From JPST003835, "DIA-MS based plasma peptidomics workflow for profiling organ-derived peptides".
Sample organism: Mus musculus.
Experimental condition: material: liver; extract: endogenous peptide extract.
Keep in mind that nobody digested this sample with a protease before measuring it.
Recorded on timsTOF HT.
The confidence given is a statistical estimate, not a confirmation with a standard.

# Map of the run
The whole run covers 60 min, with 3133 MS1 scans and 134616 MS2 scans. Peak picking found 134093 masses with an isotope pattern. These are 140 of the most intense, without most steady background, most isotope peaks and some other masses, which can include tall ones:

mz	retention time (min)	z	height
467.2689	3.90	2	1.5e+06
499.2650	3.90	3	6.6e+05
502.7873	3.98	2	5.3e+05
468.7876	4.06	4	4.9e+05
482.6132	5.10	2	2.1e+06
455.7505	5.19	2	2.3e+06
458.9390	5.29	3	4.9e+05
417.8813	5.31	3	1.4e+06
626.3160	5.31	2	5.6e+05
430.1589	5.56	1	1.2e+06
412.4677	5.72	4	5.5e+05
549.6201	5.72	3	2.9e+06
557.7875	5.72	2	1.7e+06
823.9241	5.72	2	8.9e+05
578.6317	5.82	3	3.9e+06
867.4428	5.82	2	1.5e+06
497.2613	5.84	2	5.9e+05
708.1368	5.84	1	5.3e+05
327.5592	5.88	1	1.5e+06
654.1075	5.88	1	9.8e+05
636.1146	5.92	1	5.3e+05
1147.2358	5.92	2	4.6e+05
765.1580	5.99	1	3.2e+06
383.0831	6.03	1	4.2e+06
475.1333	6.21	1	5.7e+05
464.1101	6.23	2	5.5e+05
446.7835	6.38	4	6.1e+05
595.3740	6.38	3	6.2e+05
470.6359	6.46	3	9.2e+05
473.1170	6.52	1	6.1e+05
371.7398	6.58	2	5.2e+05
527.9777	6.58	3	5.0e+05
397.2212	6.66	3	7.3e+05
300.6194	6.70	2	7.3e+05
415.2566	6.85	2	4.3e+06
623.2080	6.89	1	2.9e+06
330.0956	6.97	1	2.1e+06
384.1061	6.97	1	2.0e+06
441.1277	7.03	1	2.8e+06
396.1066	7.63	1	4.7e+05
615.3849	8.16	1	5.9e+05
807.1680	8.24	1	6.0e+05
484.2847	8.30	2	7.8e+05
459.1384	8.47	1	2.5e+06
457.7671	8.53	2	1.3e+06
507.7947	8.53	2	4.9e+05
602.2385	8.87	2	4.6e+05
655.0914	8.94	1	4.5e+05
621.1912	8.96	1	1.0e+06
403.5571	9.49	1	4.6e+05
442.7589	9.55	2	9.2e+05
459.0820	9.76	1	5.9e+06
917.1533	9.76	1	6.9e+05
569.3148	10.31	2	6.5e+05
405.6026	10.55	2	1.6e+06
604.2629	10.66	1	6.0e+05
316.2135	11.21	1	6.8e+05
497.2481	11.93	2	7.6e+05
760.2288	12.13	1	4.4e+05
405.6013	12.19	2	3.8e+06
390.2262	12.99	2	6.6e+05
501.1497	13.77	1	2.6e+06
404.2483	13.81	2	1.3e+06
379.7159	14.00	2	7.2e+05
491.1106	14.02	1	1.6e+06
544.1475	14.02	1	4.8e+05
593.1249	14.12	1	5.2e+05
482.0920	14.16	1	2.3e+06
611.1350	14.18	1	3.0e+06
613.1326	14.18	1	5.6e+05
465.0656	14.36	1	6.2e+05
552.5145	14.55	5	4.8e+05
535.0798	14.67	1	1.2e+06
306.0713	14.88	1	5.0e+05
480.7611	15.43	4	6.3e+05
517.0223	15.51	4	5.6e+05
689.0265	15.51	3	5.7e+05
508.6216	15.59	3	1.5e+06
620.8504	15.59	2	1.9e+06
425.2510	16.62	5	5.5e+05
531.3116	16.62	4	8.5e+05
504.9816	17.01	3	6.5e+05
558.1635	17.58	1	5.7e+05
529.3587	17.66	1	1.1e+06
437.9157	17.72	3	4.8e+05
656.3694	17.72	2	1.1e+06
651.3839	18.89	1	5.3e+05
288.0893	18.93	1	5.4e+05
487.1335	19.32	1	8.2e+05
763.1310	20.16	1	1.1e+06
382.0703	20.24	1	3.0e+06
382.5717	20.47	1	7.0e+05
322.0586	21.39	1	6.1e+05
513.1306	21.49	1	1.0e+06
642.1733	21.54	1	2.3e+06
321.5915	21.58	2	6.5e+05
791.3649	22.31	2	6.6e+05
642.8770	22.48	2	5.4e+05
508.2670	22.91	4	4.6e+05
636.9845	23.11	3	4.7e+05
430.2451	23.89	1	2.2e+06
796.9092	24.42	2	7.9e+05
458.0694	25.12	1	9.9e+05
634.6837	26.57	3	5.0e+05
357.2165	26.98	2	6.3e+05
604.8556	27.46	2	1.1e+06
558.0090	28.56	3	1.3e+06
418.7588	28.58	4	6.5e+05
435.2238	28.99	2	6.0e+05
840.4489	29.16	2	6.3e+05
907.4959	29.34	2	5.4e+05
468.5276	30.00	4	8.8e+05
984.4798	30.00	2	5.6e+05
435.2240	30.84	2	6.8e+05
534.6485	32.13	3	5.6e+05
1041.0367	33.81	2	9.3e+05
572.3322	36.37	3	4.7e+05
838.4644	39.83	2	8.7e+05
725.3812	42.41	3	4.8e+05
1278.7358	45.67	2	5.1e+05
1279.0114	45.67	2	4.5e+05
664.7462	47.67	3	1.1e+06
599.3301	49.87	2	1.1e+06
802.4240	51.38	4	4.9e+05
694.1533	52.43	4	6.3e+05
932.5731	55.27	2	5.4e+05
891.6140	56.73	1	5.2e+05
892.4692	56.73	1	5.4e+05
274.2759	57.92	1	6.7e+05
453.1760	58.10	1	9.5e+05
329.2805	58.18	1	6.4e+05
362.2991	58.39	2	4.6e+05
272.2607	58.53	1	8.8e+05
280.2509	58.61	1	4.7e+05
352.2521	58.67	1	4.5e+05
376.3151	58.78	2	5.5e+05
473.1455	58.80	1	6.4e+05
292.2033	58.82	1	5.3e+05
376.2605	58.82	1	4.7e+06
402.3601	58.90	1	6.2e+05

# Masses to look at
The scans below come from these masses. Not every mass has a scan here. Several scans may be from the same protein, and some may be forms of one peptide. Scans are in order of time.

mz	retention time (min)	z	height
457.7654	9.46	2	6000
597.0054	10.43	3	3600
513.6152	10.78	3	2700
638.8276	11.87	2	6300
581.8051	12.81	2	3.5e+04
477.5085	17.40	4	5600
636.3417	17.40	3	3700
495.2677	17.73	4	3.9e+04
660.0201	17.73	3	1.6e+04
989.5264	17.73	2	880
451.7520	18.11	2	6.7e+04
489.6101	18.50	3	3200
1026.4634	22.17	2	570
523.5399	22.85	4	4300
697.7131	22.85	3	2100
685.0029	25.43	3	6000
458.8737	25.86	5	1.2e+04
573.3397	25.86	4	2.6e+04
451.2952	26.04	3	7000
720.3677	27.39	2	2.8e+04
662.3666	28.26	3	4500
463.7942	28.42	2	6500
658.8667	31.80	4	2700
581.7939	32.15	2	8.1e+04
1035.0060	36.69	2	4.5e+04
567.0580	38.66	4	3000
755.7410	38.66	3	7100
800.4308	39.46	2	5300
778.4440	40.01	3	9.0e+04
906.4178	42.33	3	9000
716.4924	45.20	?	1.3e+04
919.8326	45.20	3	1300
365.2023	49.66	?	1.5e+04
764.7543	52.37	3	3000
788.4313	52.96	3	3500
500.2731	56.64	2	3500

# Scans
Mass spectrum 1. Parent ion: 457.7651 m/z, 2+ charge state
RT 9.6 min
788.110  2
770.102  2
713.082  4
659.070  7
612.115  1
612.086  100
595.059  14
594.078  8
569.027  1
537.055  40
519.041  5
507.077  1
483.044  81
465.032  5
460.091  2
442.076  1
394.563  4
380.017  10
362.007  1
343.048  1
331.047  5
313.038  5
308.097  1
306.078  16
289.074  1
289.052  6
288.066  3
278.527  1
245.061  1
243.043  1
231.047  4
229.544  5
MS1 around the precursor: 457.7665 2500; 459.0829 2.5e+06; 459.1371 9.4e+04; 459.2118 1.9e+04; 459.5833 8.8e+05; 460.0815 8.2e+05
Likeliest peptide: no confident match

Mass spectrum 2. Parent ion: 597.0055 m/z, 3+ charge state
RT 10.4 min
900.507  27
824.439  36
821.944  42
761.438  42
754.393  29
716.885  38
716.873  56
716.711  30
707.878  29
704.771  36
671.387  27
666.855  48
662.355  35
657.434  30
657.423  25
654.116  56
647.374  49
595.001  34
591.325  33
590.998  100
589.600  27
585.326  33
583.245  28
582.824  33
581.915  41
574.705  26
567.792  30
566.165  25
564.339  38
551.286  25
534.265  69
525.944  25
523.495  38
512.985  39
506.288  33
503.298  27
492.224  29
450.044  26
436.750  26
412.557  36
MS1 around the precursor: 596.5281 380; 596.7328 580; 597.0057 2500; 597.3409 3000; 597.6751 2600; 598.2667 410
Likeliest peptide: RVYDKVQNEAKTPLK - 0.99
Protein: Long-chain-fatty-acid--CoA ligase 5 (Acsl5, Q8JZR0)
What each peak is:
900.507  27 "y8"
824.439  36 "none"
821.944  42 "b14++"
761.438  42 "b6"
754.393  29 "none"
716.885  38 "b12++"
716.873  56 "none"
716.711  30 "none"
707.878  29 "b12-H2O++"
704.771  36 "none"
671.387  27 "none"
666.855  48 "none"
662.355  35 "b5"
657.434  30 "y6"
657.423  25 "none"
654.116  56 "none"
647.374  49 "none"
595.001  34 "none"
591.325  33 "precursor-NH3+++"
590.998  100 "precursor-H2O+++"
589.600  27 "none"
585.326  33 "none"
583.245  28 "none"
582.824  33 "none"
581.915  41 "none"
574.705  26 "none"
567.792  30 "none"
566.165  25 "none"
564.339  38 "none"
551.286  25 "none"
534.265  69 "b4"
525.944  25 "none"
523.495  38 "none"
512.985  39 "none"
506.288  33 "none"
503.298  27 "none"
492.224  29 "none"
450.044  26 "none"
436.750  26 "none"
412.557  36 "none"

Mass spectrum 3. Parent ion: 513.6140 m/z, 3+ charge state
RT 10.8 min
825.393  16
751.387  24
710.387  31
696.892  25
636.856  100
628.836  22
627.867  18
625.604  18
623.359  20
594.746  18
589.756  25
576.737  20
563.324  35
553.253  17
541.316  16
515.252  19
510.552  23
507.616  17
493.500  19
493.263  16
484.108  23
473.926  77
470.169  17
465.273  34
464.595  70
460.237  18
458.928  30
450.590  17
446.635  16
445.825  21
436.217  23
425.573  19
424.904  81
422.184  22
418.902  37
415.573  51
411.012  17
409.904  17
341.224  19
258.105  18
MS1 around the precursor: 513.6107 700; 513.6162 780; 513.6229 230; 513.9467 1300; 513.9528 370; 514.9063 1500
Likeliest peptide: AVRNGKYKAHFFT - 0.90
Protein: Arylsulfatase A (Arsa, P50428)
What each peak is:
825.393  16 "none"
751.387  24 "none"
710.387  31 "b12++"
696.892  25 "none"
636.856  100 "b11++"
628.836  22 "none"
627.867  18 "none"
625.604  18 "none"
623.359  20 "none"
594.746  18 "none"
589.756  25 "none"
576.737  20 "none"
563.324  35 "b10++"
553.253  17 "none"
541.316  16 "none"
515.252  19 "none"
510.552  23 "none"
507.616  17 "precursor-H2O+++"
493.500  19 "none"
493.263  16 "none"
484.108  23 "none"
473.926  77 "none"
470.169  17 "none"
465.273  34 "none"
464.595  70 "none"
460.237  18 "none"
458.928  30 "none"
450.590  17 "none"
446.635  16 "none"
445.825  21 "none"
436.217  23 "none"
425.573  19 "none"
424.904  81 "none"
422.184  22 "none"
418.902  37 "none"
415.573  51 "none"
411.012  17 "none"
409.904  17 "none"
341.224  19 "none"
258.105  18 "none"

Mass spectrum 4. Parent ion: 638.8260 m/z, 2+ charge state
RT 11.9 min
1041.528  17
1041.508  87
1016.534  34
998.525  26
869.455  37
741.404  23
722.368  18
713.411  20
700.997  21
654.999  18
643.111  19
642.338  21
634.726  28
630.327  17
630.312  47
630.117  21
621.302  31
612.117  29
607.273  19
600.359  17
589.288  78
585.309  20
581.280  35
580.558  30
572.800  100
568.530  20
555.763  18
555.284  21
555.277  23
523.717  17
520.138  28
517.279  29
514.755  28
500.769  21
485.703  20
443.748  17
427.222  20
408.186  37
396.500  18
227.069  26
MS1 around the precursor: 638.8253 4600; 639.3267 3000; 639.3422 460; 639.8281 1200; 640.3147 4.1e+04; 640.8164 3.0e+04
Likeliest peptide: VHGYKGVQFQN - 0.99
Protein: L-gulonolactone oxidase (Gulo, P58710)
What each peak is:
1041.528  17 "none"
1041.508  87 "none"
1016.534  34 "b9"
998.525  26 "b9-H2O"
869.455  37 "b8"
741.404  23 "b7"
722.368  18 "none"
713.411  20 "a7"
700.997  21 "none"
654.999  18 "none"
643.111  19 "none"
642.338  21 "b6"
634.726  28 "none"
630.327  17 "none"
630.312  47 "precursor-NH3++"
630.117  21 "none"
621.302  31 "none"
612.117  29 "none"
607.273  19 "none"
600.359  17 "none"
589.288  78 "y10++"
585.309  20 "b5"
581.280  35 "none"
580.558  30 "none"
572.800  100 "b10++"
568.530  20 "none"
555.763  18 "none"
555.284  21 "none"
555.277  23 "none"
523.717  17 "none"
520.138  28 "none"
517.279  29 "none"
514.755  28 "none"
500.769  21 "none"
485.703  20 "none"
443.748  17 "none"
427.222  20 "none"
408.186  37 "y3"
396.500  18 "none"
227.069  26 "none"

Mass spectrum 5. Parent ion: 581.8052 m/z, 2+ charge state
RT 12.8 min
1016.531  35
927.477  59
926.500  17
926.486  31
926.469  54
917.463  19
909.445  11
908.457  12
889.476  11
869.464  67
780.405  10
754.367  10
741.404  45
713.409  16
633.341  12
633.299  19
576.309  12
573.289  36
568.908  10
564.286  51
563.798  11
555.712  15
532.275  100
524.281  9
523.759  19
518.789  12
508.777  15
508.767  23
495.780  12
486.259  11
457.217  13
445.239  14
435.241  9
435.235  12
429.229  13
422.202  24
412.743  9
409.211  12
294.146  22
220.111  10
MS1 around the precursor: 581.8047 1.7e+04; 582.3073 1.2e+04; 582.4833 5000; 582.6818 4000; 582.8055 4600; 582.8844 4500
Relative to scan 4, the neutral mass is about 114.04 Da lighter. The peaks in common include scan 4's b7, b8 and b9. Moved by the same mass, divided by the ion's charge: scan 4's y3 to 294.146 (y2 here), y10++ to 532.275 (y9++ here).
Likeliest peptide: VHGYKGVQFQ - 0.95
Protein: L-gulonolactone oxidase (Gulo, P58710)
What each peak is:
1016.531  35 "b9"
927.477  59 "y8 M+1"
926.500  17 "none"
926.486  31 "none"
926.469  54 "y8"
917.463  19 "none"
909.445  11 "y8-NH3"
908.457  12 "none"
889.476  11 "none"
869.464  67 "b8"
780.405  10 "none"
754.367  10 "none"
741.404  45 "b7"
713.409  16 "a7"
633.341  12 "none"
633.299  19 "none"
576.309  12 "none"
573.289  36 "precursor-NH3++"
568.908  10 "none"
564.286  51 "none"
563.798  11 "none"
555.712  15 "none"
532.275  100 "y9++"
524.281  9 "none"
523.759  19 "y9-NH3++"
518.789  12 "none"
508.777  15 "none"
508.767  23 "b9++"
495.780  12 "none"
486.259  11 "none"
457.217  13 "b4"
445.239  14 "none"
435.241  9 "none"
435.235  12 "b8++"
429.229  13 "none"
422.202  24 "y3"
412.743  9 "none"
409.211  12 "none"
294.146  22 "y2"
220.111  10 "none"

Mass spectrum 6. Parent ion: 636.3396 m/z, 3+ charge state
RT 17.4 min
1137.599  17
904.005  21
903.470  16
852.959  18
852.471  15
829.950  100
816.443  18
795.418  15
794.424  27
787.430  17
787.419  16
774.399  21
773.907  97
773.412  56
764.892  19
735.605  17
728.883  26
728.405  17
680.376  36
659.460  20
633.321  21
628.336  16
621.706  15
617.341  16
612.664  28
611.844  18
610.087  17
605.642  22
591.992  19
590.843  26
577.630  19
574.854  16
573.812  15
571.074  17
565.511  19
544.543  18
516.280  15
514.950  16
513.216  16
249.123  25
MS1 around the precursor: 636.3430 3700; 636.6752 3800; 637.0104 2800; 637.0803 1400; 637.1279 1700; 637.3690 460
Likeliest peptide: TFIADHIRHHAKYLNA - 0.90
Protein: S-formylglutathione hydrolase (Esd, Q9R0P3)
What each peak is:
1137.599  17 "none"
904.005  21 "none"
903.470  16 "y15++"
852.959  18 "none"
852.471  15 "b14++"
829.950  100 "y14++"
816.443  18 "y7"
795.418  15 "none"
794.424  27 "none"
787.430  17 "none"
787.419  16 "b13-NH3++"
774.399  21 "none"
773.907  97 "y13++ M+1"
773.412  56 "y13++"
764.892  19 "y13-NH3++"
735.605  17 "none"
728.883  26 "y12-H2O++"
728.405  17 "none"
680.376  36 "y11++"
659.460  20 "none"
633.321  21 "none"
628.336  16 "none"
621.706  15 "none"
617.341  16 "none"
612.664  28 "none"
611.844  18 "y10++"
610.087  17 "none"
605.642  22 "none"
591.992  19 "none"
590.843  26 "none"
577.630  19 "none"
574.854  16 "none"
573.812  15 "none"
571.074  17 "none"
565.511  19 "none"
544.543  18 "none"
516.280  15 "none"
514.950  16 "none"
513.216  16 "none"
249.123  25 "b2"

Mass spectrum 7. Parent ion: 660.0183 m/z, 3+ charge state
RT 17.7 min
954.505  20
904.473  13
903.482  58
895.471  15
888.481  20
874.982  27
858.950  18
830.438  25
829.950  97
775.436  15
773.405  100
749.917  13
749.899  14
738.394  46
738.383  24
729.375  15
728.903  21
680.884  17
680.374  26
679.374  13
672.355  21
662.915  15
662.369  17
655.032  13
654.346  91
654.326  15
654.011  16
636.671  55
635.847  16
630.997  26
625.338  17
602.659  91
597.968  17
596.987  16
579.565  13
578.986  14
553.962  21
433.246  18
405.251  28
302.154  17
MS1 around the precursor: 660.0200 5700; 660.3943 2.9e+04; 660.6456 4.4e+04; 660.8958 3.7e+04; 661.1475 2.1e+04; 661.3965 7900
Compared with scan 6, the neutral mass is about 71.04 Da heavier. Shared peaks include that scan's y11++, y13++, y14++ and y15++.
Likeliest peptide: ATFIADHIRHHAKYLNA - 0.90
Protein: S-formylglutathione hydrolase (Esd, Q9R0P3)
What each peak is:
954.505  20 "none"
904.473  13 "none"
903.482  58 "y15++"
895.471  15 "none"
888.481  20 "none"
874.982  27 "none"
858.950  18 "none"
830.438  25 "none"
829.950  97 "y14++"
775.436  15 "none"
773.405  100 "y13++"
749.917  13 "none"
749.899  14 "b13++"
738.394  46 "none"
738.383  24 "none"
729.375  15 "y12-NH3++"
728.903  21 "none"
680.884  17 "none"
680.374  26 "y11++"
679.374  13 "y6"
672.355  21 "none"
662.915  15 "none"
662.369  17 "none"
655.032  13 "none"
654.346  91 "precursor-NH3+++"
654.326  15 "none"
654.011  16 "precursor-H2O+++"
636.671  55 "none"
635.847  16 "none"
630.997  26 "none"
625.338  17 "none"
602.659  91 "y15+++"
597.968  17 "none"
596.987  16 "none"
579.565  13 "none"
578.986  14 "none"
553.962  21 "none"
433.246  18 "b4"
405.251  28 "a4"
302.154  17 "b3-H2O"

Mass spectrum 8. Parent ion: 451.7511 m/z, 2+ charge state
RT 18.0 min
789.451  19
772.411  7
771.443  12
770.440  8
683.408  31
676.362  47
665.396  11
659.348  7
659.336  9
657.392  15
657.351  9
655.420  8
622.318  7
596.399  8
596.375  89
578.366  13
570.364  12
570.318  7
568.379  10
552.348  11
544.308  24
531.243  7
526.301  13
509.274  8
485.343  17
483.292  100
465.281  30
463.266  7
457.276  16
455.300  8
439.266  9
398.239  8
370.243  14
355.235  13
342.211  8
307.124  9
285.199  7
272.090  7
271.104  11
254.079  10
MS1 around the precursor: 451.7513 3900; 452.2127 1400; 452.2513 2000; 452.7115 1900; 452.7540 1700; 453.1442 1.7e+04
Likeliest peptide: [+42.0106]-ALKQISSN - 0.99
Protein: S-formylglutathione hydrolase (Esd, Q9R0P3)
What each peak is:
789.451  19 "y7"
772.411  7 "y7-NH3"
771.443  12 "y7-H2O"
770.440  8 "b7"
683.408  31 "b6"
676.362  47 "y6"
665.396  11 "b6-H2O"
659.348  7 "none"
659.336  9 "y6-NH3"
657.392  15 "none"
657.351  9 "none"
655.420  8 "none"
622.318  7 "none"
596.399  8 "none"
596.375  89 "b5"
578.366  13 "b5-H2O"
570.364  12 "none"
570.318  7 "none"
568.379  10 "a5"
552.348  11 "none"
544.308  24 "none"
531.243  7 "y5-NH3"
526.301  13 "none"
509.274  8 "none"
485.343  17 "none"
483.292  100 "b4"
465.281  30 "b4-H2O"
463.266  7 "none"
457.276  16 "internal-KQIS"
455.300  8 "a4"
439.266  9 "none"
398.239  8 "none"
370.243  14 "internal-LKQ"
355.235  13 "b3"
342.211  8 "b6++"
307.124  9 "y3"
285.199  7 "none"
272.090  7 "none"
271.104  11 "none"
254.079  10 "none"

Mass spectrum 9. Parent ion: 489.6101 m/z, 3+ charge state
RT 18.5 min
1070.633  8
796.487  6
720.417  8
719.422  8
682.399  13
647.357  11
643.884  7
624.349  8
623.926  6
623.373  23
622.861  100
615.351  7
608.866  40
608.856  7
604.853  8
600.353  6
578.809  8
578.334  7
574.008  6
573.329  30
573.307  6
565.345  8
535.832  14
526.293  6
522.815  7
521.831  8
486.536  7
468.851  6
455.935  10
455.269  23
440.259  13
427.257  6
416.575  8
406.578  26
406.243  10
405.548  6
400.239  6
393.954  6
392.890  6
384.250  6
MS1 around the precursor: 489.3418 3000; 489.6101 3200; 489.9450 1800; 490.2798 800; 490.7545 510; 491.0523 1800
Likeliest peptide: SSFKLRPKSNVFG - 0.90
Protein: Ankyrin repeat domain-containing protein SOWAHC (Sowahc, Q8C0J6)
What each peak is:
1070.633  8 "none"
796.487  6 "none"
720.417  8 "none"
719.422  8 "b6"
682.399  13 "none"
647.357  11 "none"
643.884  7 "none"
624.349  8 "none"
623.926  6 "none"
623.373  23 "none"
622.861  100 "b11++"
615.351  7 "none"
608.866  40 "none"
608.856  7 "none"
604.853  8 "none"
600.353  6 "none"
578.809  8 "none"
578.334  7 "none"
574.008  6 "none"
573.329  30 "b10++"
573.307  6 "none"
565.345  8 "none"
535.832  14 "none"
526.293  6 "none"
522.815  7 "none"
521.831  8 "none"
486.536  7 "none"
468.851  6 "none"
455.935  10 "none"
455.269  23 "none"
440.259  13 "none"
427.257  6 "none"
416.575  8 "none"
406.578  26 "none"
406.243  10 "none"
405.548  6 "none"
400.239  6 "none"
393.954  6 "none"
392.890  6 "none"
384.250  6 "none"

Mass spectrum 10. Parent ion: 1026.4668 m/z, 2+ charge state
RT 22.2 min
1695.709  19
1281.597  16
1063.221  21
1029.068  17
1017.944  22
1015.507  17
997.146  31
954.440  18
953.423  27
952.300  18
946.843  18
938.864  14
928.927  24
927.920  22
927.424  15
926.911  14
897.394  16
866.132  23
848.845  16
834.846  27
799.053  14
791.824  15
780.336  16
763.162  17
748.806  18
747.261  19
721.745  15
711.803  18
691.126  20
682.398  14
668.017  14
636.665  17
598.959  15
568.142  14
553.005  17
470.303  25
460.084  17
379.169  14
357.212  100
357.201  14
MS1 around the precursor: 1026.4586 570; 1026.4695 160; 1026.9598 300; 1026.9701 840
Likeliest peptide: AQPADREEEDDDPNLPIQ - 0.90
Protein: Ubiquinol-cytochrome c reductase complex assembly factor 4 (Uqcc4, Q6RUT7)
What each peak is:
1695.709  19 "b15"
1281.597  16 "none"
1063.221  21 "none"
1029.068  17 "none"
1017.944  22 "precursor-NH3++"
1015.507  17 "none"
997.146  31 "none"
954.440  18 "none"
953.423  27 "b17++"
952.300  18 "none"
946.843  18 "none"
938.864  14 "none"
928.927  24 "none"
927.920  22 "none"
927.424  15 "none"
926.911  14 "y16++"
897.394  16 "b8"
866.132  23 "none"
848.845  16 "none"
834.846  27 "none"
799.053  14 "none"
791.824  15 "b14++"
780.336  16 "none"
763.162  17 "none"
748.806  18 "none"
747.261  19 "none"
721.745  15 "none"
711.803  18 "none"
691.126  20 "none"
682.398  14 "none"
668.017  14 "none"
636.665  17 "none"
598.959  15 "none"
568.142  14 "none"
553.005  17 "none"
470.303  25 "y4"
460.084  17 "none"
379.169  14 "none"
357.212  100 "y3"
357.201  14 "none"

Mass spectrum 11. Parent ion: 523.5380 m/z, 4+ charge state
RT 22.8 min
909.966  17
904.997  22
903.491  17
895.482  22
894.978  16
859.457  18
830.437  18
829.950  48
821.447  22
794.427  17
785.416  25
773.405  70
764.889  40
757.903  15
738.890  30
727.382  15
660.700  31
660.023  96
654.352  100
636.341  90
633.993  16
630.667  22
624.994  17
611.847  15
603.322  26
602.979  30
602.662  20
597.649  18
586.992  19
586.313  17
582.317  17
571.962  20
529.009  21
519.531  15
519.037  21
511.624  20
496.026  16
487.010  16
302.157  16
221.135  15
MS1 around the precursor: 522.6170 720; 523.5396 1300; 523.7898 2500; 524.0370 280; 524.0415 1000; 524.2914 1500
Compared with scan 7, the neutral mass is about 113.09 Da heavier. Recurring here: that scan's y13++, y14++, y15++ and y15+++.
Likeliest peptide: IATFIADHIRHHAKYLNA - 0.90
Protein: S-formylglutathione hydrolase (Esd, Q9R0P3)
What each peak is:
909.966  17 "none"
904.997  22 "none"
903.491  17 "y15++"
895.482  22 "y15-NH3++ M+1"
894.978  16 "y15-NH3++"
859.457  18 "none"
830.437  18 "none"
829.950  48 "y14++"
821.447  22 "y14-NH3++"
794.427  17 "none"
785.416  25 "none"
773.405  70 "y13++"
764.889  40 "y13-NH3++"
757.903  15 "none"
738.890  30 "none"
727.382  15 "none"
660.700  31 "none"
660.023  96 "y17+++"
654.352  100 "none"
636.341  90 "y16+++"
633.993  16 "none"
630.667  22 "none"
624.994  17 "none"
611.847  15 "y10++"
603.322  26 "none"
602.979  30 "none"
602.662  20 "y15+++"
597.649  18 "none"
586.992  19 "none"
586.313  17 "none"
582.317  17 "none"
571.962  20 "none"
529.009  21 "none"
519.531  15 "none"
519.037  21 "precursor-H2O++++"
511.624  20 "none"
496.026  16 "none"
487.010  16 "none"
302.157  16 "none"
221.135  15 "none"

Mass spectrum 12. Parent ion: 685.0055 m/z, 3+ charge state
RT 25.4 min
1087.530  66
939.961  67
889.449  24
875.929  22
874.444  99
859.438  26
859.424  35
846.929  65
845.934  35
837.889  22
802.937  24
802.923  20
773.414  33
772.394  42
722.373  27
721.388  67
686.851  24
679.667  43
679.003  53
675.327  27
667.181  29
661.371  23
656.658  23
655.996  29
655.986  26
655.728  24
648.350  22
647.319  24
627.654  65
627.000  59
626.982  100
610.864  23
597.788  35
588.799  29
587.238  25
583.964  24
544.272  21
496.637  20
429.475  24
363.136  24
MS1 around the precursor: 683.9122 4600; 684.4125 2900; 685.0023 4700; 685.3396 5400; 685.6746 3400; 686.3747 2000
Likeliest peptide: SSMGSYPKKPMSSYLRFS - 0.90
Protein: Transcription factor A, mitochondrial (Tfam, P40630)
What each peak is:
1087.530  66 "y9"
939.961  67 "y16++"
889.449  24 "none"
875.929  22 "none"
874.444  99 "y15++"
859.438  26 "y7"
859.424  35 "none"
846.929  65 "none"
845.934  35 "y14++"
837.889  22 "none"
802.937  24 "none"
802.923  20 "none"
773.414  33 "none"
772.394  42 "y6"
722.373  27 "none"
721.388  67 "none"
686.851  24 "none"
679.667  43 "none"
679.003  53 "precursor-H2O+++"
675.327  27 "none"
667.181  29 "none"
661.371  23 "none"
656.658  23 "none"
655.996  29 "y17+++"
655.986  26 "none"
655.728  24 "none"
648.350  22 "none"
647.319  24 "none"
627.654  65 "none"
627.000  59 "none"
626.982  100 "y16+++"
610.864  23 "none"
597.788  35 "b11++"
588.799  29 "none"
587.238  25 "none"
583.964  24 "none"
544.272  21 "y9++"
496.637  20 "none"
429.475  24 "none"
363.136  24 "b4"

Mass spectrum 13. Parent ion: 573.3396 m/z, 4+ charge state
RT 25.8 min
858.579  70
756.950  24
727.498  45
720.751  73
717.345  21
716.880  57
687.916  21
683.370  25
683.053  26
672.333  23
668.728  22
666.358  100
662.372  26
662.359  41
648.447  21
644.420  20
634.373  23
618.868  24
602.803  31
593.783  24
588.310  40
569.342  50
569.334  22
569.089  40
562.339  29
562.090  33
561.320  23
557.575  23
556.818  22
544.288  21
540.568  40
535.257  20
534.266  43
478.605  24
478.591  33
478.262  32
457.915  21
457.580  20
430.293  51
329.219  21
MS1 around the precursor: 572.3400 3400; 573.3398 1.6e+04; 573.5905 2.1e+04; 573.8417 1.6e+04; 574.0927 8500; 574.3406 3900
Compared with scan 2, this peptide measures about 501.33 Da heavier. Recurring here: scan 2's b4, b5 and b12++.
Likeliest peptide: RVYDKVQNEAKTPLKKFLL - 0.90
Protein: Long-chain-fatty-acid--CoA ligase 5 (Acsl5, Q8JZR0)
What each peak is:
858.579  70 "y7"
756.950  24 "y13-NH3++"
727.498  45 "none"
720.751  73 "none"
717.345  21 "none"
716.880  57 "b12++"
687.916  21 "none"
683.370  25 "none"
683.053  26 "none"
672.333  23 "none"
668.728  22 "none"
666.358  100 "b11++"
662.372  26 "none"
662.359  41 "b5"
648.447  21 "y5"
644.420  20 "none"
634.373  23 "none"
618.868  24 "none"
602.803  31 "none"
593.783  24 "none"
588.310  40 "none"
569.342  50 "precursor-NH3++++ M+1"
569.334  22 "none"
569.089  40 "precursor-NH3++++"
562.339  29 "none"
562.090  33 "none"
561.320  23 "none"
557.575  23 "none"
556.818  22 "none"
544.288  21 "none"
540.568  40 "none"
535.257  20 "none"
534.266  43 "b4"
478.605  24 "none"
478.591  33 "none"
478.262  32 "b12+++"
457.915  21 "none"
457.580  20 "none"
430.293  51 "none"
329.219  21 "none"

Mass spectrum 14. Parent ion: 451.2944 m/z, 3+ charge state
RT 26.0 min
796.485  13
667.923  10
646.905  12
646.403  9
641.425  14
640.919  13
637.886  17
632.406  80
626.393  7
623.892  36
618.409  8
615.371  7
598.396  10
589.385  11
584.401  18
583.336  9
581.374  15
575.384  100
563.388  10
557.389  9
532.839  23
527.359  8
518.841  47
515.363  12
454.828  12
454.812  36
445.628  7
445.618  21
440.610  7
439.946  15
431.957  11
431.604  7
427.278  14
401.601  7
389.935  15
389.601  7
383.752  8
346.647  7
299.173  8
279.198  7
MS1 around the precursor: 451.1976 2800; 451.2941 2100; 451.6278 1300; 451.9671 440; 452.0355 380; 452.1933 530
Likeliest peptide: ANLQRVLLRLR - 0.99
Protein: Epididymis-specific alpha-mannosidase (Man2b2, O54782)
What each peak is:
796.485  13 "none"
667.923  10 "none"
646.905  12 "none"
646.403  9 "none"
641.425  14 "y10++ M+1"
640.919  13 "y10++"
637.886  17 "none"
632.406  80 "y10-NH3++"
626.393  7 "none"
623.892  36 "none"
618.409  8 "none"
615.371  7 "none"
598.396  10 "none"
589.385  11 "b10++"
584.401  18 "none"
583.336  9 "b5"
581.374  15 "none"
575.384  100 "y9-NH3++"
563.388  10 "none"
557.389  9 "y4"
532.839  23 "b9++"
527.359  8 "y8++"
518.841  47 "y8-NH3++"
515.363  12 "none"
454.828  12 "none"
454.812  36 "y7-NH3++"
445.628  7 "none"
445.618  21 "precursor-NH3+++"
440.610  7 "none"
439.946  15 "none"
431.957  11 "none"
431.604  7 "none"
427.278  14 "y3-NH3"
401.601  7 "none"
389.935  15 "none"
389.601  7 "y9+++"
383.752  8 "none"
346.647  7 "none"
299.173  8 "b3"
279.198  7 "y4++"

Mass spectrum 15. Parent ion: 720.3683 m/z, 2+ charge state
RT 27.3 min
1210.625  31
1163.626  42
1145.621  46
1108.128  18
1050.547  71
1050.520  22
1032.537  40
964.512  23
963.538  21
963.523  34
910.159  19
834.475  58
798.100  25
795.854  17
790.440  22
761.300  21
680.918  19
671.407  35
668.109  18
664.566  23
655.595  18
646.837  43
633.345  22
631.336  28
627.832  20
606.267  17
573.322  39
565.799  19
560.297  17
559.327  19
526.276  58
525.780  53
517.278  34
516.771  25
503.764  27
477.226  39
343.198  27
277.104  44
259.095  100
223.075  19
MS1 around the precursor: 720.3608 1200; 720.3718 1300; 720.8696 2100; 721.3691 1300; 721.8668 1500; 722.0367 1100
Likeliest peptide: TQIKSLYESIEE - 0.99
Protein: Long-chain-fatty-acid--CoA ligase 5 (Acsl5, Q8JZR0)
What each peak is:
1210.625  31 "y10"
1163.626  42 "b10"
1145.621  46 "b10-H2O"
1108.128  18 "none"
1050.547  71 "b9"
1050.520  22 "none"
1032.537  40 "b9-H2O"
964.512  23 "none"
963.538  21 "none"
963.523  34 "b8"
910.159  19 "none"
834.475  58 "b7"
798.100  25 "none"
795.854  17 "none"
790.440  22 "none"
761.300  21 "none"
680.918  19 "none"
671.407  35 "b6"
668.109  18 "none"
664.566  23 "none"
655.595  18 "none"
646.837  43 "b11++"
633.345  22 "none"
631.336  28 "none"
627.832  20 "none"
606.267  17 "y5"
573.322  39 "b10-H2O++"
565.799  19 "none"
560.297  17 "none"
559.327  19 "none"
526.276  58 "none"
525.780  53 "b9++"
517.278  34 "none"
516.771  25 "b9-H2O++"
503.764  27 "none"
477.226  39 "y4"
343.198  27 "b3"
277.104  44 "y2"
259.095  100 "y2-H2O"
223.075  19 "none"

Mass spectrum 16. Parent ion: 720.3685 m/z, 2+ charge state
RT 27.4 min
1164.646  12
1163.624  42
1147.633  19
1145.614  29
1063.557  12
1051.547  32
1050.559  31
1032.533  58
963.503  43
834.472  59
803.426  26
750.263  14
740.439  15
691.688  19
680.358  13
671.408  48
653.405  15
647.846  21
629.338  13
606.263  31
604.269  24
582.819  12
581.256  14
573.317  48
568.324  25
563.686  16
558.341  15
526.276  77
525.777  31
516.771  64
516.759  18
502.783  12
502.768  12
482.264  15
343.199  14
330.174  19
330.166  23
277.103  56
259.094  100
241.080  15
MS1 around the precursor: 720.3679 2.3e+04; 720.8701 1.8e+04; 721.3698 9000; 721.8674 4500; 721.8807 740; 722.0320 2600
The same precursor as scan 15 and at about the same time. Recurring here: that scan's b6, b7, b8, b9, b9++, b10, y2 and y5.
Likeliest peptide: TQIKSLYESIEE - 0.99
Protein: Long-chain-fatty-acid--CoA ligase 5 (Acsl5, Q8JZR0)
What each peak is:
1164.646  12 "none"
1163.624  42 "b10"
1147.633  19 "none"
1145.614  29 "b10-H2O"
1063.557  12 "none"
1051.547  32 "none"
1050.559  31 "b9"
1032.533  58 "b9-H2O"
963.503  43 "b8"
834.472  59 "b7"
803.426  26 "none"
750.263  14 "none"
740.439  15 "none"
691.688  19 "none"
680.358  13 "none"
671.408  48 "b6"
653.405  15 "b6-H2O"
647.846  21 "none"
629.338  13 "none"
606.263  31 "y5"
604.269  24 "none"
582.819  12 "none"
581.256  14 "none"
573.317  48 "b10-H2O++"
568.324  25 "none"
563.686  16 "none"
558.341  15 "none"
526.276  77 "none"
525.777  31 "b9++"
516.771  64 "b9-H2O++"
516.759  18 "none"
502.783  12 "none"
502.768  12 "none"
482.264  15 "b8++"
343.199  14 "b3"
330.174  19 "none"
330.166  23 "internal-ESI"
277.103  56 "y2"
259.094  100 "y2-H2O"
241.080  15 "none"

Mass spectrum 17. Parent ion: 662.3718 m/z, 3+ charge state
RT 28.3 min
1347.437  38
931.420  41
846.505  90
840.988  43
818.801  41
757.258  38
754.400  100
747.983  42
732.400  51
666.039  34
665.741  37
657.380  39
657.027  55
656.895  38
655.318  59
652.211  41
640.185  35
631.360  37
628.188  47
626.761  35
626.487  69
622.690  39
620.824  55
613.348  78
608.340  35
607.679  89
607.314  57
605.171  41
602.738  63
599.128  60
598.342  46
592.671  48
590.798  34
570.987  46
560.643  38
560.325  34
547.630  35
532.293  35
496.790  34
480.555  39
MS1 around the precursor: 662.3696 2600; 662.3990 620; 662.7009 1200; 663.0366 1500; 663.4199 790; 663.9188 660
Likeliest peptide: RFTSYVQEKTAGKPILF - 0.90
Protein: Ceramide transfer protein (Cert1, Q9EQG9)
What each peak is:
1347.437  38 "none"
931.420  41 "none"
846.505  90 "y8"
840.988  43 "none"
818.801  41 "none"
757.258  38 "none"
754.400  100 "b6"
747.983  42 "none"
732.400  51 "none"
666.039  34 "none"
665.741  37 "none"
657.380  39 "y12-NH3++"
657.027  55 "none"
656.895  38 "y12-H2O++"
655.318  59 "b5"
652.211  41 "none"
640.185  35 "none"
631.360  37 "none"
628.188  47 "none"
626.761  35 "none"
626.487  69 "none"
622.690  39 "none"
620.824  55 "b10++"
613.348  78 "none"
608.340  35 "none"
607.679  89 "none"
607.314  57 "none"
605.171  41 "none"
602.738  63 "none"
599.128  60 "none"
598.342  46 "none"
592.671  48 "none"
590.798  34 "none"
570.987  46 "none"
560.643  38 "none"
560.325  34 "none"
547.630  35 "none"
532.293  35 "none"
496.790  34 "none"
480.555  39 "none"

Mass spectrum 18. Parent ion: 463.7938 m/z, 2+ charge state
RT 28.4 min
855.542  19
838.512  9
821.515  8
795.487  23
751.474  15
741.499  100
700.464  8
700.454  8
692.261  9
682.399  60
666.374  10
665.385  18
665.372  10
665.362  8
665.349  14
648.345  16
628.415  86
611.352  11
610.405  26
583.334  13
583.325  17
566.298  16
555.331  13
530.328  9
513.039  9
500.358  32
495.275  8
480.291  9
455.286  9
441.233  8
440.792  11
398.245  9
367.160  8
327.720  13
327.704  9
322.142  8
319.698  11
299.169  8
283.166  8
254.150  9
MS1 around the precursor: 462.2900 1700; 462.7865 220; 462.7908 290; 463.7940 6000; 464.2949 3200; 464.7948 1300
Likeliest peptide: ANLQRVLL - 0.99
Protein: Epididymis-specific alpha-mannosidase (Man2b2, O54782)
What each peak is:
855.542  19 "y7"
838.512  9 "y7-NH3"
821.515  8 "none"
795.487  23 "b7"
751.474  15 "none"
741.499  100 "y6"
700.464  8 "none"
700.454  8 "none"
692.261  9 "none"
682.399  60 "b6"
666.374  10 "none"
665.385  18 "none"
665.372  10 "b6-NH3"
665.362  8 "none"
665.349  14 "none"
648.345  16 "none"
628.415  86 "y5"
611.352  11 "none"
610.405  26 "none"
583.334  13 "b5"
583.325  17 "none"
566.298  16 "b5-NH3"
555.331  13 "none"
530.328  9 "none"
513.039  9 "none"
500.358  32 "y4"
495.275  8 "none"
480.291  9 "none"
455.286  9 "precursor-NH3++"
441.233  8 "none"
440.792  11 "none"
398.245  9 "b7++"
367.160  8 "none"
327.720  13 "none"
327.704  9 "none"
322.142  8 "none"
319.698  11 "none"
299.169  8 "b3"
283.166  8 "b5-H2O++"
254.150  9 "none"

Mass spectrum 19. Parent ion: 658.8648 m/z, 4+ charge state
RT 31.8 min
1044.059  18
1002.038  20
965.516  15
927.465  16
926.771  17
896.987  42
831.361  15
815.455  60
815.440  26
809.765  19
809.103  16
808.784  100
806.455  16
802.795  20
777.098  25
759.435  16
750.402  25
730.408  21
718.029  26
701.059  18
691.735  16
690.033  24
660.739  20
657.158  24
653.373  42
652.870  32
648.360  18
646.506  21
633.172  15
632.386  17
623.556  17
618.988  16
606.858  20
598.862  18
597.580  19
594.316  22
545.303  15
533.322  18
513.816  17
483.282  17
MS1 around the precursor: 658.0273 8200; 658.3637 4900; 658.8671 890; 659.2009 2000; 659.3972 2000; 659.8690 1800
Likeliest peptide: AHPKVVAHYPVEVRFTRGDDILL - 0.90
Protein: L-gulonolactone oxidase (Gulo, P58710)
What each peak is:
1044.059  18 "none"
1002.038  20 "none"
965.516  15 "y16++"
927.465  16 "none"
926.771  17 "none"
896.987  42 "y15++"
831.361  15 "none"
815.455  60 "y14++"
815.440  26 "none"
809.765  19 "none"
809.103  16 "none"
808.784  100 "y21+++"
806.455  16 "y14-H2O++"
802.795  20 "none"
777.098  25 "none"
759.435  16 "none"
750.402  25 "none"
730.408  21 "none"
718.029  26 "none"
701.059  18 "none"
691.735  16 "none"
690.033  24 "none"
660.739  20 "none"
657.158  24 "none"
653.373  42 "y11++ M+1"
652.870  32 "y11++"
648.360  18 "none"
646.506  21 "none"
633.172  15 "none"
632.386  17 "b6"
623.556  17 "none"
618.988  16 "none"
606.858  20 "none"
598.862  18 "none"
597.580  19 "none"
594.316  22 "none"
545.303  15 "none"
533.322  18 "b5"
513.816  17 "none"
483.282  17 "none"

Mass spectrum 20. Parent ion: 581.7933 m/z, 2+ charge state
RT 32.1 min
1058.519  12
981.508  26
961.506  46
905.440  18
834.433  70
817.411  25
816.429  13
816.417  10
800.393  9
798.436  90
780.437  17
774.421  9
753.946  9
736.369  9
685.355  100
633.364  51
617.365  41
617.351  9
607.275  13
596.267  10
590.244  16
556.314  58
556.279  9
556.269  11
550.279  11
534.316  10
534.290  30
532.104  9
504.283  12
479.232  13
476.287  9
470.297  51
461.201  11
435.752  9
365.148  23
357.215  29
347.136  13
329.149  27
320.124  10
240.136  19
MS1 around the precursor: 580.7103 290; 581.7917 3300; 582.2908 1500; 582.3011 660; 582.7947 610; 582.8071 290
Likeliest peptide: NSYLEKVFY - 0.99
Protein: L-gulonolactone oxidase (Gulo, P58710)
What each peak is:
1058.519  12 "none"
981.508  26 "b8"
961.506  46 "y7"
905.440  18 "none"
834.433  70 "b7"
817.411  25 "b7-NH3"
816.429  13 "b7-H2O"
816.417  10 "none"
800.393  9 "none"
798.436  90 "y6"
780.437  17 "y6-H2O"
774.421  9 "none"
753.946  9 "none"
736.369  9 "none"
685.355  100 "y5"
633.364  51 "none"
617.365  41 "none"
617.351  9 "none"
607.275  13 "b5"
596.267  10 "none"
590.244  16 "b5-NH3"
556.314  58 "y4"
556.279  9 "none"
556.269  11 "none"
550.279  11 "none"
534.316  10 "none"
534.290  30 "internal-YLEK"
532.104  9 "none"
504.283  12 "internal-EKVF"
479.232  13 "none"
476.287  9 "none"
470.297  51 "internal-LEKV"
461.201  11 "b4-NH3"
435.752  9 "none"
365.148  23 "b3"
357.215  29 "internal-EKV"
347.136  13 "b3-H2O"
329.149  27 "y2"
320.124  10 "none"
240.136  19 "none"

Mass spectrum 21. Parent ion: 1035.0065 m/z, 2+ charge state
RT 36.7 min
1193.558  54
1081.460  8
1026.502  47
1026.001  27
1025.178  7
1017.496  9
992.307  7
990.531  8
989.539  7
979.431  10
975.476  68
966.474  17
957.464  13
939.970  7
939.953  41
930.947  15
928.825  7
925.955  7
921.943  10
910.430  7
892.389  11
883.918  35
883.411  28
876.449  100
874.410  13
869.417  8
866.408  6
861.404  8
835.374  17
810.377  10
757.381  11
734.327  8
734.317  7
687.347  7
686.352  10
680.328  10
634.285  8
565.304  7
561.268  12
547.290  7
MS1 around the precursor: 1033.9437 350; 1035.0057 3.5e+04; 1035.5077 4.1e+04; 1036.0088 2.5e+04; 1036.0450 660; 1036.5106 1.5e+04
Likeliest peptide: SNRSGMTTGSTLPVDGGFLAT - 0.99
Protein: L-xylulose reductase (Dcxr, Q91X52)
What each peak is:
1193.558  54 "b12"
1081.460  8 "none"
1026.502  47 "precursor-NH3++"
1026.001  27 "precursor-H2O++"
1025.178  7 "none"
1017.496  9 "none"
992.307  7 "none"
990.531  8 "none"
989.539  7 "y10"
979.431  10 "b10"
975.476  68 "b20++"
966.474  17 "b20-H2O++"
957.464  13 "none"
939.970  7 "none"
939.953  41 "b19++"
930.947  15 "b19-H2O++"
928.825  7 "none"
925.955  7 "y19-NH3++"
921.943  10 "none"
910.430  7 "none"
892.389  11 "b9"
883.918  35 "b18++ M+1"
883.411  28 "b18++"
876.449  100 "y9"
874.410  13 "b18-H2O++"
869.417  8 "none"
866.408  6 "none"
861.404  8 "none"
835.374  17 "b8"
810.377  10 "none"
757.381  11 "none"
734.327  8 "b7"
734.317  7 "none"
687.347  7 "none"
686.352  10 "none"
680.328  10 "y7"
634.285  8 "none"
565.304  7 "y6"
561.268  12 "none"
547.290  7 "y6-H2O"

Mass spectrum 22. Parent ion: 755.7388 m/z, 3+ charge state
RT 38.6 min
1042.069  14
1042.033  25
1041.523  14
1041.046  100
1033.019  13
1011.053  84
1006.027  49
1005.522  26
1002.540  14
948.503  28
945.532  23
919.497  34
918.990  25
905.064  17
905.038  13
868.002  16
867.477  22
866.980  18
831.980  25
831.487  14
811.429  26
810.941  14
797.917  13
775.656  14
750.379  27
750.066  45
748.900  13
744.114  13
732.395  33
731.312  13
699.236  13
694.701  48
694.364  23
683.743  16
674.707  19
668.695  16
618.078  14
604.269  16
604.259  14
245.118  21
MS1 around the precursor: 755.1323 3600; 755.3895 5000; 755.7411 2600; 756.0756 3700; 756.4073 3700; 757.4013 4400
Likeliest peptide: ALANYILFKGKWKQPFDPE - 0.90
Protein: Alpha-1-antitrypsin 1-4 (Serpina1d, Q00897)
What each peak is:
1042.069  14 "none"
1042.033  25 "none"
1041.523  14 "none"
1041.046  100 "y17++"
1033.019  13 "none"
1011.053  84 "b17++"
1006.027  49 "y16++ M+1"
1005.522  26 "y16++"
1002.540  14 "b17-NH3++"
948.503  28 "y15++"
945.532  23 "none"
919.497  34 "none"
918.990  25 "none"
905.064  17 "none"
905.038  13 "none"
868.002  16 "none"
867.477  22 "y14++ M+1"
866.980  18 "y14++"
831.980  25 "none"
831.487  14 "b14++"
811.429  26 "none"
810.941  14 "none"
797.917  13 "none"
775.656  14 "none"
750.379  27 "none"
750.066  45 "precursor-NH3+++"
748.900  13 "none"
744.114  13 "none"
732.395  33 "none"
731.312  13 "none"
699.236  13 "none"
694.701  48 "y17+++ M+1"
694.364  23 "y17+++"
683.743  16 "none"
674.707  19 "none"
668.695  16 "none"
618.078  14 "none"
604.269  16 "none"
604.259  14 "y5"
245.118  21 "y2"

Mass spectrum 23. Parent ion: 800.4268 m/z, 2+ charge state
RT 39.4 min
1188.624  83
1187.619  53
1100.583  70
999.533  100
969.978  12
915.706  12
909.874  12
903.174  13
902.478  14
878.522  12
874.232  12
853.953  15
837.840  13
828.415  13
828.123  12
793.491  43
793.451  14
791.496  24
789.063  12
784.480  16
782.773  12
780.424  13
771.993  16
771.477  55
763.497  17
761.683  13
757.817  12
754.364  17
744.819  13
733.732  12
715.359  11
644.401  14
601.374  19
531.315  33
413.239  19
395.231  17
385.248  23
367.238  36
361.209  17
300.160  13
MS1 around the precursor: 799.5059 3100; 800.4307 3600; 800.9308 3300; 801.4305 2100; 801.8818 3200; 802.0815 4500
Likeliest peptide: ELGISTPEELGLDKV - 0.99
Protein: Cytochrome c oxidase subunit 5A, mitochondrial (Cox5a, P12787)
What each peak is:
1188.624  83 "none"
1187.619  53 "y11"
1100.583  70 "y10"
999.533  100 "y9"
969.978  12 "none"
915.706  12 "none"
909.874  12 "none"
903.174  13 "none"
902.478  14 "y8"
878.522  12 "none"
874.232  12 "none"
853.953  15 "none"
837.840  13 "none"
828.415  13 "none"
828.123  12 "none"
793.491  43 "none"
793.451  14 "none"
791.496  24 "none"
789.063  12 "none"
784.480  16 "none"
782.773  12 "none"
780.424  13 "none"
771.993  16 "none"
771.477  55 "none"
763.497  17 "none"
761.683  13 "none"
757.817  12 "none"
754.364  17 "none"
744.819  13 "none"
733.732  12 "none"
715.359  11 "none"
644.401  14 "y6"
601.374  19 "none"
531.315  33 "y5"
413.239  19 "b4"
395.231  17 "b4-H2O"
385.248  23 "a4"
367.238  36 "none"
361.209  17 "y3"
300.160  13 "b3"

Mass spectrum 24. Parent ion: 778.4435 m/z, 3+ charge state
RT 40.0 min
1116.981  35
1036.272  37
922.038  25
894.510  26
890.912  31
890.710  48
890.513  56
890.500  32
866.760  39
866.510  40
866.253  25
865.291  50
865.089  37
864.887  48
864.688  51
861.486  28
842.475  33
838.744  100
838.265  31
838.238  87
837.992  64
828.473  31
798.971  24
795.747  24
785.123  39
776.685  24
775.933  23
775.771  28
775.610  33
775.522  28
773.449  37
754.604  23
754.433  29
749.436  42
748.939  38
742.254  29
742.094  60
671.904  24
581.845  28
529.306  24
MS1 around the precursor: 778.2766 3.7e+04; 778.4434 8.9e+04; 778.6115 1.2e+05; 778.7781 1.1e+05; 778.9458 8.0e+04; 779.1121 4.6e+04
Likeliest peptide: no reliable match

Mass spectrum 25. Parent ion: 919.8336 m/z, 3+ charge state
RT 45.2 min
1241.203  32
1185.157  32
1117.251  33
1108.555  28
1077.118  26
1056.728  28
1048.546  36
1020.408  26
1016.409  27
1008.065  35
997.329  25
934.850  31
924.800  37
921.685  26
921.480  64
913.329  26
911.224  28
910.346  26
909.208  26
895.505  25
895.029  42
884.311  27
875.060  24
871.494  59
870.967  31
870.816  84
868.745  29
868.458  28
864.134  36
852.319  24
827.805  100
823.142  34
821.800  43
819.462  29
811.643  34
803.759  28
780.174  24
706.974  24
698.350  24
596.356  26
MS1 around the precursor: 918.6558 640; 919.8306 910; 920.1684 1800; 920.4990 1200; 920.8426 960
Likeliest peptide: AKRVELAKFFQTQIKSLYESIEE - 0.60
Protein: Long-chain-fatty-acid--CoA ligase 5 (Acsl5, Q8JZR0), if the peptide is right
What each peak is:
1241.203  32 "b21++"
1185.157  32 "none"
1117.251  33 "none"
1108.555  28 "none"
1077.118  26 "none"
1056.728  28 "none"
1048.546  36 "none"
1020.408  26 "none"
1016.409  27 "none"
1008.065  35 "none"
997.329  25 "none"
934.850  31 "none"
924.800  37 "none"
921.685  26 "none"
921.480  64 "none"
913.329  26 "none"
911.224  28 "none"
910.346  26 "none"
909.208  26 "none"
895.505  25 "none"
895.029  42 "b15++"
884.311  27 "none"
875.060  24 "none"
871.494  59 "none"
870.967  31 "none"
870.816  84 "none"
868.745  29 "none"
868.458  28 "none"
864.134  36 "none"
852.319  24 "none"
827.805  100 "none"
823.142  34 "none"
821.800  43 "none"
819.462  29 "none"
811.643  34 "none"
803.759  28 "none"
780.174  24 "none"
706.974  24 "none"
698.350  24 "none"
596.356  26 "none"

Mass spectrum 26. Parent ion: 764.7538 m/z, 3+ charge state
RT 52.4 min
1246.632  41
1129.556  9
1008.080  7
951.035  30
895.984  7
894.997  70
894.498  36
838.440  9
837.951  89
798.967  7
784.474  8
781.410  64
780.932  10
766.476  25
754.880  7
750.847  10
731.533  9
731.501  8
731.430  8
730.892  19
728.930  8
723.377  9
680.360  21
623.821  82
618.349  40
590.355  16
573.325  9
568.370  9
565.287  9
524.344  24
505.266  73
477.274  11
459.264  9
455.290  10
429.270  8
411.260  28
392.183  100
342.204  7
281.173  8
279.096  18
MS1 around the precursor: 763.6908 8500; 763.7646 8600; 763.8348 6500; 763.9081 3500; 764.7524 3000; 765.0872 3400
Likeliest peptide: YDLLILTTIPGLNYRHYQV - 0.90
Protein: Epididymis-specific alpha-mannosidase (Man2b2, O54782)
What each peak is:
1246.632  41 "y10"
1129.556  9 "none"
1008.080  7 "none"
951.035  30 "y16++"
895.984  7 "none"
894.997  70 "y15++ M+1"
894.498  36 "y15++"
838.440  9 "none"
837.951  89 "y14++"
798.967  7 "none"
784.474  8 "none"
781.410  64 "y13++"
780.932  10 "none"
766.476  25 "none"
754.880  7 "none"
750.847  10 "none"
731.533  9 "none"
731.501  8 "none"
731.430  8 "b6"
730.892  19 "y12++"
728.930  8 "none"
723.377  9 "none"
680.360  21 "y11++"
623.821  82 "y10++"
618.349  40 "b5"
590.355  16 "a5"
573.325  9 "none"
568.370  9 "none"
565.287  9 "none"
524.344  24 "none"
505.266  73 "b4"
477.274  11 "a4"
459.264  9 "none"
455.290  10 "none"
429.270  8 "internal-ILTT"
411.260  28 "none"
392.183  100 "b3"
342.204  7 "internal-DLL"
281.173  8 "none"
279.096  18 "b2"

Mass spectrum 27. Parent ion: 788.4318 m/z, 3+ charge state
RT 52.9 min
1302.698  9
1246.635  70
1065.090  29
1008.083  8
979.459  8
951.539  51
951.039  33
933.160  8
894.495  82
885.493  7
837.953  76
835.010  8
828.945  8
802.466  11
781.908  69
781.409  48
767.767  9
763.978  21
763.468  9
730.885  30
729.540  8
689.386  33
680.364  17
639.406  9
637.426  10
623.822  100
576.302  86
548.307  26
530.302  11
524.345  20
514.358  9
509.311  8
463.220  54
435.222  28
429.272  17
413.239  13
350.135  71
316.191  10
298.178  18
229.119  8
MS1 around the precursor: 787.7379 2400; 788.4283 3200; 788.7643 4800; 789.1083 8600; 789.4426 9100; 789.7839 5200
Relative to scan 26, the neutral mass is about 71.03 Da heavier. Recurring here: scan 26's y10, y10++, y11++, y12++, y13++, y14++, y15++ and y16++. Moved by the same mass: scan 26's b2 to 350.135 (b3 here), b3 to 463.220 (b4 here), b4 to 576.302 (b5 here), b5 to 689.386 (b6 here), b6 to 802.466 (b7 here).
Likeliest peptide: AYDLLILTTIPGLNYRHYQV - 0.99
Protein: Epididymis-specific alpha-mannosidase (Man2b2, O54782)
What each peak is:
1302.698  9 "none"
1246.635  70 "y10"
1065.090  29 "y18++"
1008.083  8 "none"
979.459  8 "none"
951.539  51 "y16++ M+1"
951.039  33 "y16++"
933.160  8 "none"
894.495  82 "y15++"
885.493  7 "none"
837.953  76 "y14++"
835.010  8 "none"
828.945  8 "y14-H2O++"
802.466  11 "b7"
781.908  69 "y13++ M+1"
781.409  48 "y13++"
767.767  9 "none"
763.978  21 "none"
763.468  9 "none"
730.885  30 "y12++"
729.540  8 "none"
689.386  33 "b6"
680.364  17 "y11++"
639.406  9 "none"
637.426  10 "none"
623.822  100 "y10++"
576.302  86 "b5"
548.307  26 "a5"
530.302  11 "none"
524.345  20 "none"
514.358  9 "none"
509.311  8 "none"
463.220  54 "b4"
435.222  28 "a4"
429.272  17 "internal-ILTT"
413.239  13 "internal-TTIP"
350.135  71 "b3"
316.191  10 "none"
298.178  18 "none"
229.119  8 "y2-NH3"

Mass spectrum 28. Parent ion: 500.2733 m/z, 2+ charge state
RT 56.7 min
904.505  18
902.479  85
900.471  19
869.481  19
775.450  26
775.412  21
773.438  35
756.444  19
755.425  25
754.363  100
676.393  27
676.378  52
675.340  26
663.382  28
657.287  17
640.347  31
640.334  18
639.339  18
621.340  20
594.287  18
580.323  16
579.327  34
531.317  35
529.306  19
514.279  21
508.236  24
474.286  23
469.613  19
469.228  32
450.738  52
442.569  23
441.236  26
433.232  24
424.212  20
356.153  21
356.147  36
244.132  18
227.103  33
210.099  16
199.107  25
Likeliest peptide: PEELGLDKV - 0.99
Protein: Cytochrome c oxidase subunit 5A, mitochondrial (Cox5a, P12787)
What each peak is:
904.505  18 "none"
902.479  85 "y8"
900.471  19 "none"
869.481  19 "none"
775.450  26 "none"
775.412  21 "none"
773.438  35 "y7"
756.444  19 "none"
755.425  25 "y7-H2O"
754.363  100 "b7"
676.393  27 "none"
676.378  52 "none"
675.340  26 "none"
663.382  28 "none"
657.287  17 "none"
640.347  31 "none"
640.334  18 "none"
639.339  18 "b6"
621.340  20 "none"
594.287  18 "none"
580.323  16 "none"
579.327  34 "none"
531.317  35 "y5"
529.306  19 "none"
514.279  21 "y5-NH3"
508.236  24 "b5-H2O"
474.286  23 "y4"
469.613  19 "none"
469.228  32 "b4"
450.738  52 "none"
442.569  23 "none"
441.236  26 "a4"
433.232  24 "none"
424.212  20 "none"
356.153  21 "none"
356.147  36 "b3"
244.132  18 "none"
227.103  33 "b2"
210.099  16 "none"
199.107  25 "a2"

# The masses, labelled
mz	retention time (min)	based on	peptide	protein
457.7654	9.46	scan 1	unknown	-
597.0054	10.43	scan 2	RVYDKVQNEAKTPLK	Acsl5
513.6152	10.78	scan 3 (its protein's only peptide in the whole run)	AVRNGKYKAHFFT	Arsa (rests on one peptide)
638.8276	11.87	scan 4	VHGYKGVQFQN	Gulo
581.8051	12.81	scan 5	VHGYKGVQFQ	Gulo
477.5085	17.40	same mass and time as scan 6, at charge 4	TFIADHIRHHAKYLNA	Esd
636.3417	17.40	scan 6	TFIADHIRHHAKYLNA	Esd
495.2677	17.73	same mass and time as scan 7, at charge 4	ATFIADHIRHHAKYLNA	Esd
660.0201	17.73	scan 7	ATFIADHIRHHAKYLNA	Esd
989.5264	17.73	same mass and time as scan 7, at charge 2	ATFIADHIRHHAKYLNA	Esd
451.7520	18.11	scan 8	[+42.0106]-ALKQISSN	Esd
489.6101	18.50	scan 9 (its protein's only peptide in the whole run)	SSFKLRPKSNVFG	Sowahc (rests on one peptide)
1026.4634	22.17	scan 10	AQPADREEEDDDPNLPIQ	Uqcc4
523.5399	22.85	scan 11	IATFIADHIRHHAKYLNA	Esd
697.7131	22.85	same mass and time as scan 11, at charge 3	IATFIADHIRHHAKYLNA	Esd
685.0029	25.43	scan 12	SSMGSYPKKPMSSYLRFS	Tfam
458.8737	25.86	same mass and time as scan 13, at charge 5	RVYDKVQNEAKTPLKKFLL	Acsl5
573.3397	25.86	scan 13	RVYDKVQNEAKTPLKKFLL	Acsl5
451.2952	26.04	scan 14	ANLQRVLLRLR	Man2b2
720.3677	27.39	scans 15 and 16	TQIKSLYESIEE	Acsl5
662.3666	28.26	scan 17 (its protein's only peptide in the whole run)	RFTSYVQEKTAGKPILF	Cert1 (rests on one peptide)
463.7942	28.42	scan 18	ANLQRVLL	Man2b2
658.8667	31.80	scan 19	AHPKVVAHYPVEVRFTRGDDILL	Gulo
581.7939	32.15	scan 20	NSYLEKVFY	Gulo
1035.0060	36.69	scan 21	SNRSGMTTGSTLPVDGGFLAT	Dcxr
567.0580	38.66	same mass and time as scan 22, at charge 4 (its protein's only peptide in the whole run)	ALANYILFKGKWKQPFDPE	Serpina1d (rests on one peptide)
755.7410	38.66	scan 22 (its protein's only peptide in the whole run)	ALANYILFKGKWKQPFDPE	Serpina1d (rests on one peptide)
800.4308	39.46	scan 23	ELGISTPEELGLDKV	Cox5a
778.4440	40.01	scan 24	unknown	-
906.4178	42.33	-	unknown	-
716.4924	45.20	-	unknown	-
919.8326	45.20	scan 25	AKRVELAKFFQTQIKSLYESIEE (uncertain)	Acsl5, if the peptide is right
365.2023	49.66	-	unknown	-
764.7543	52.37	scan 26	YDLLILTTIPGLNYRHYQV	Man2b2
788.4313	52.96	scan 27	AYDLLILTTIPGLNYRHYQV	Man2b2
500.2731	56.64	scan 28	PEELGLDKV	Cox5a

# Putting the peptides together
- Scans 2, 13, 15 and 16: 3 peptides of Long-chain-fatty-acid--CoA ligase 5 (Acsl5, Q8JZR0). These scans cover residues 357-375 and 672-683 of its 683 residues. Scan 25 may belong here too.
- Scans 4, 5, 19 and 20: 4 peptides of L-gulonolactone oxidase (Gulo, P58710). These scans cover residues 2-12, 329-351 and 432-440 of its 440 residues.
- Scans 6, 7, 8 and 11: 4 peptides of S-formylglutathione hydrolase (Esd, Q9R0P3). These scans cover residues 2-9 and 265-282 of its 282 residues.
- Scans 14, 18, 26 and 27: 4 peptides of Epididymis-specific alpha-mannosidase (Man2b2, O54782). These scans cover residues 535-554 and 918-928 of its 1018 residues.
- Scans 23 and 28: 2 peptides of Cytochrome c oxidase subunit 5A, mitochondrial (Cox5a, P12787). These scans cover residues 132-146 of its 146 residues.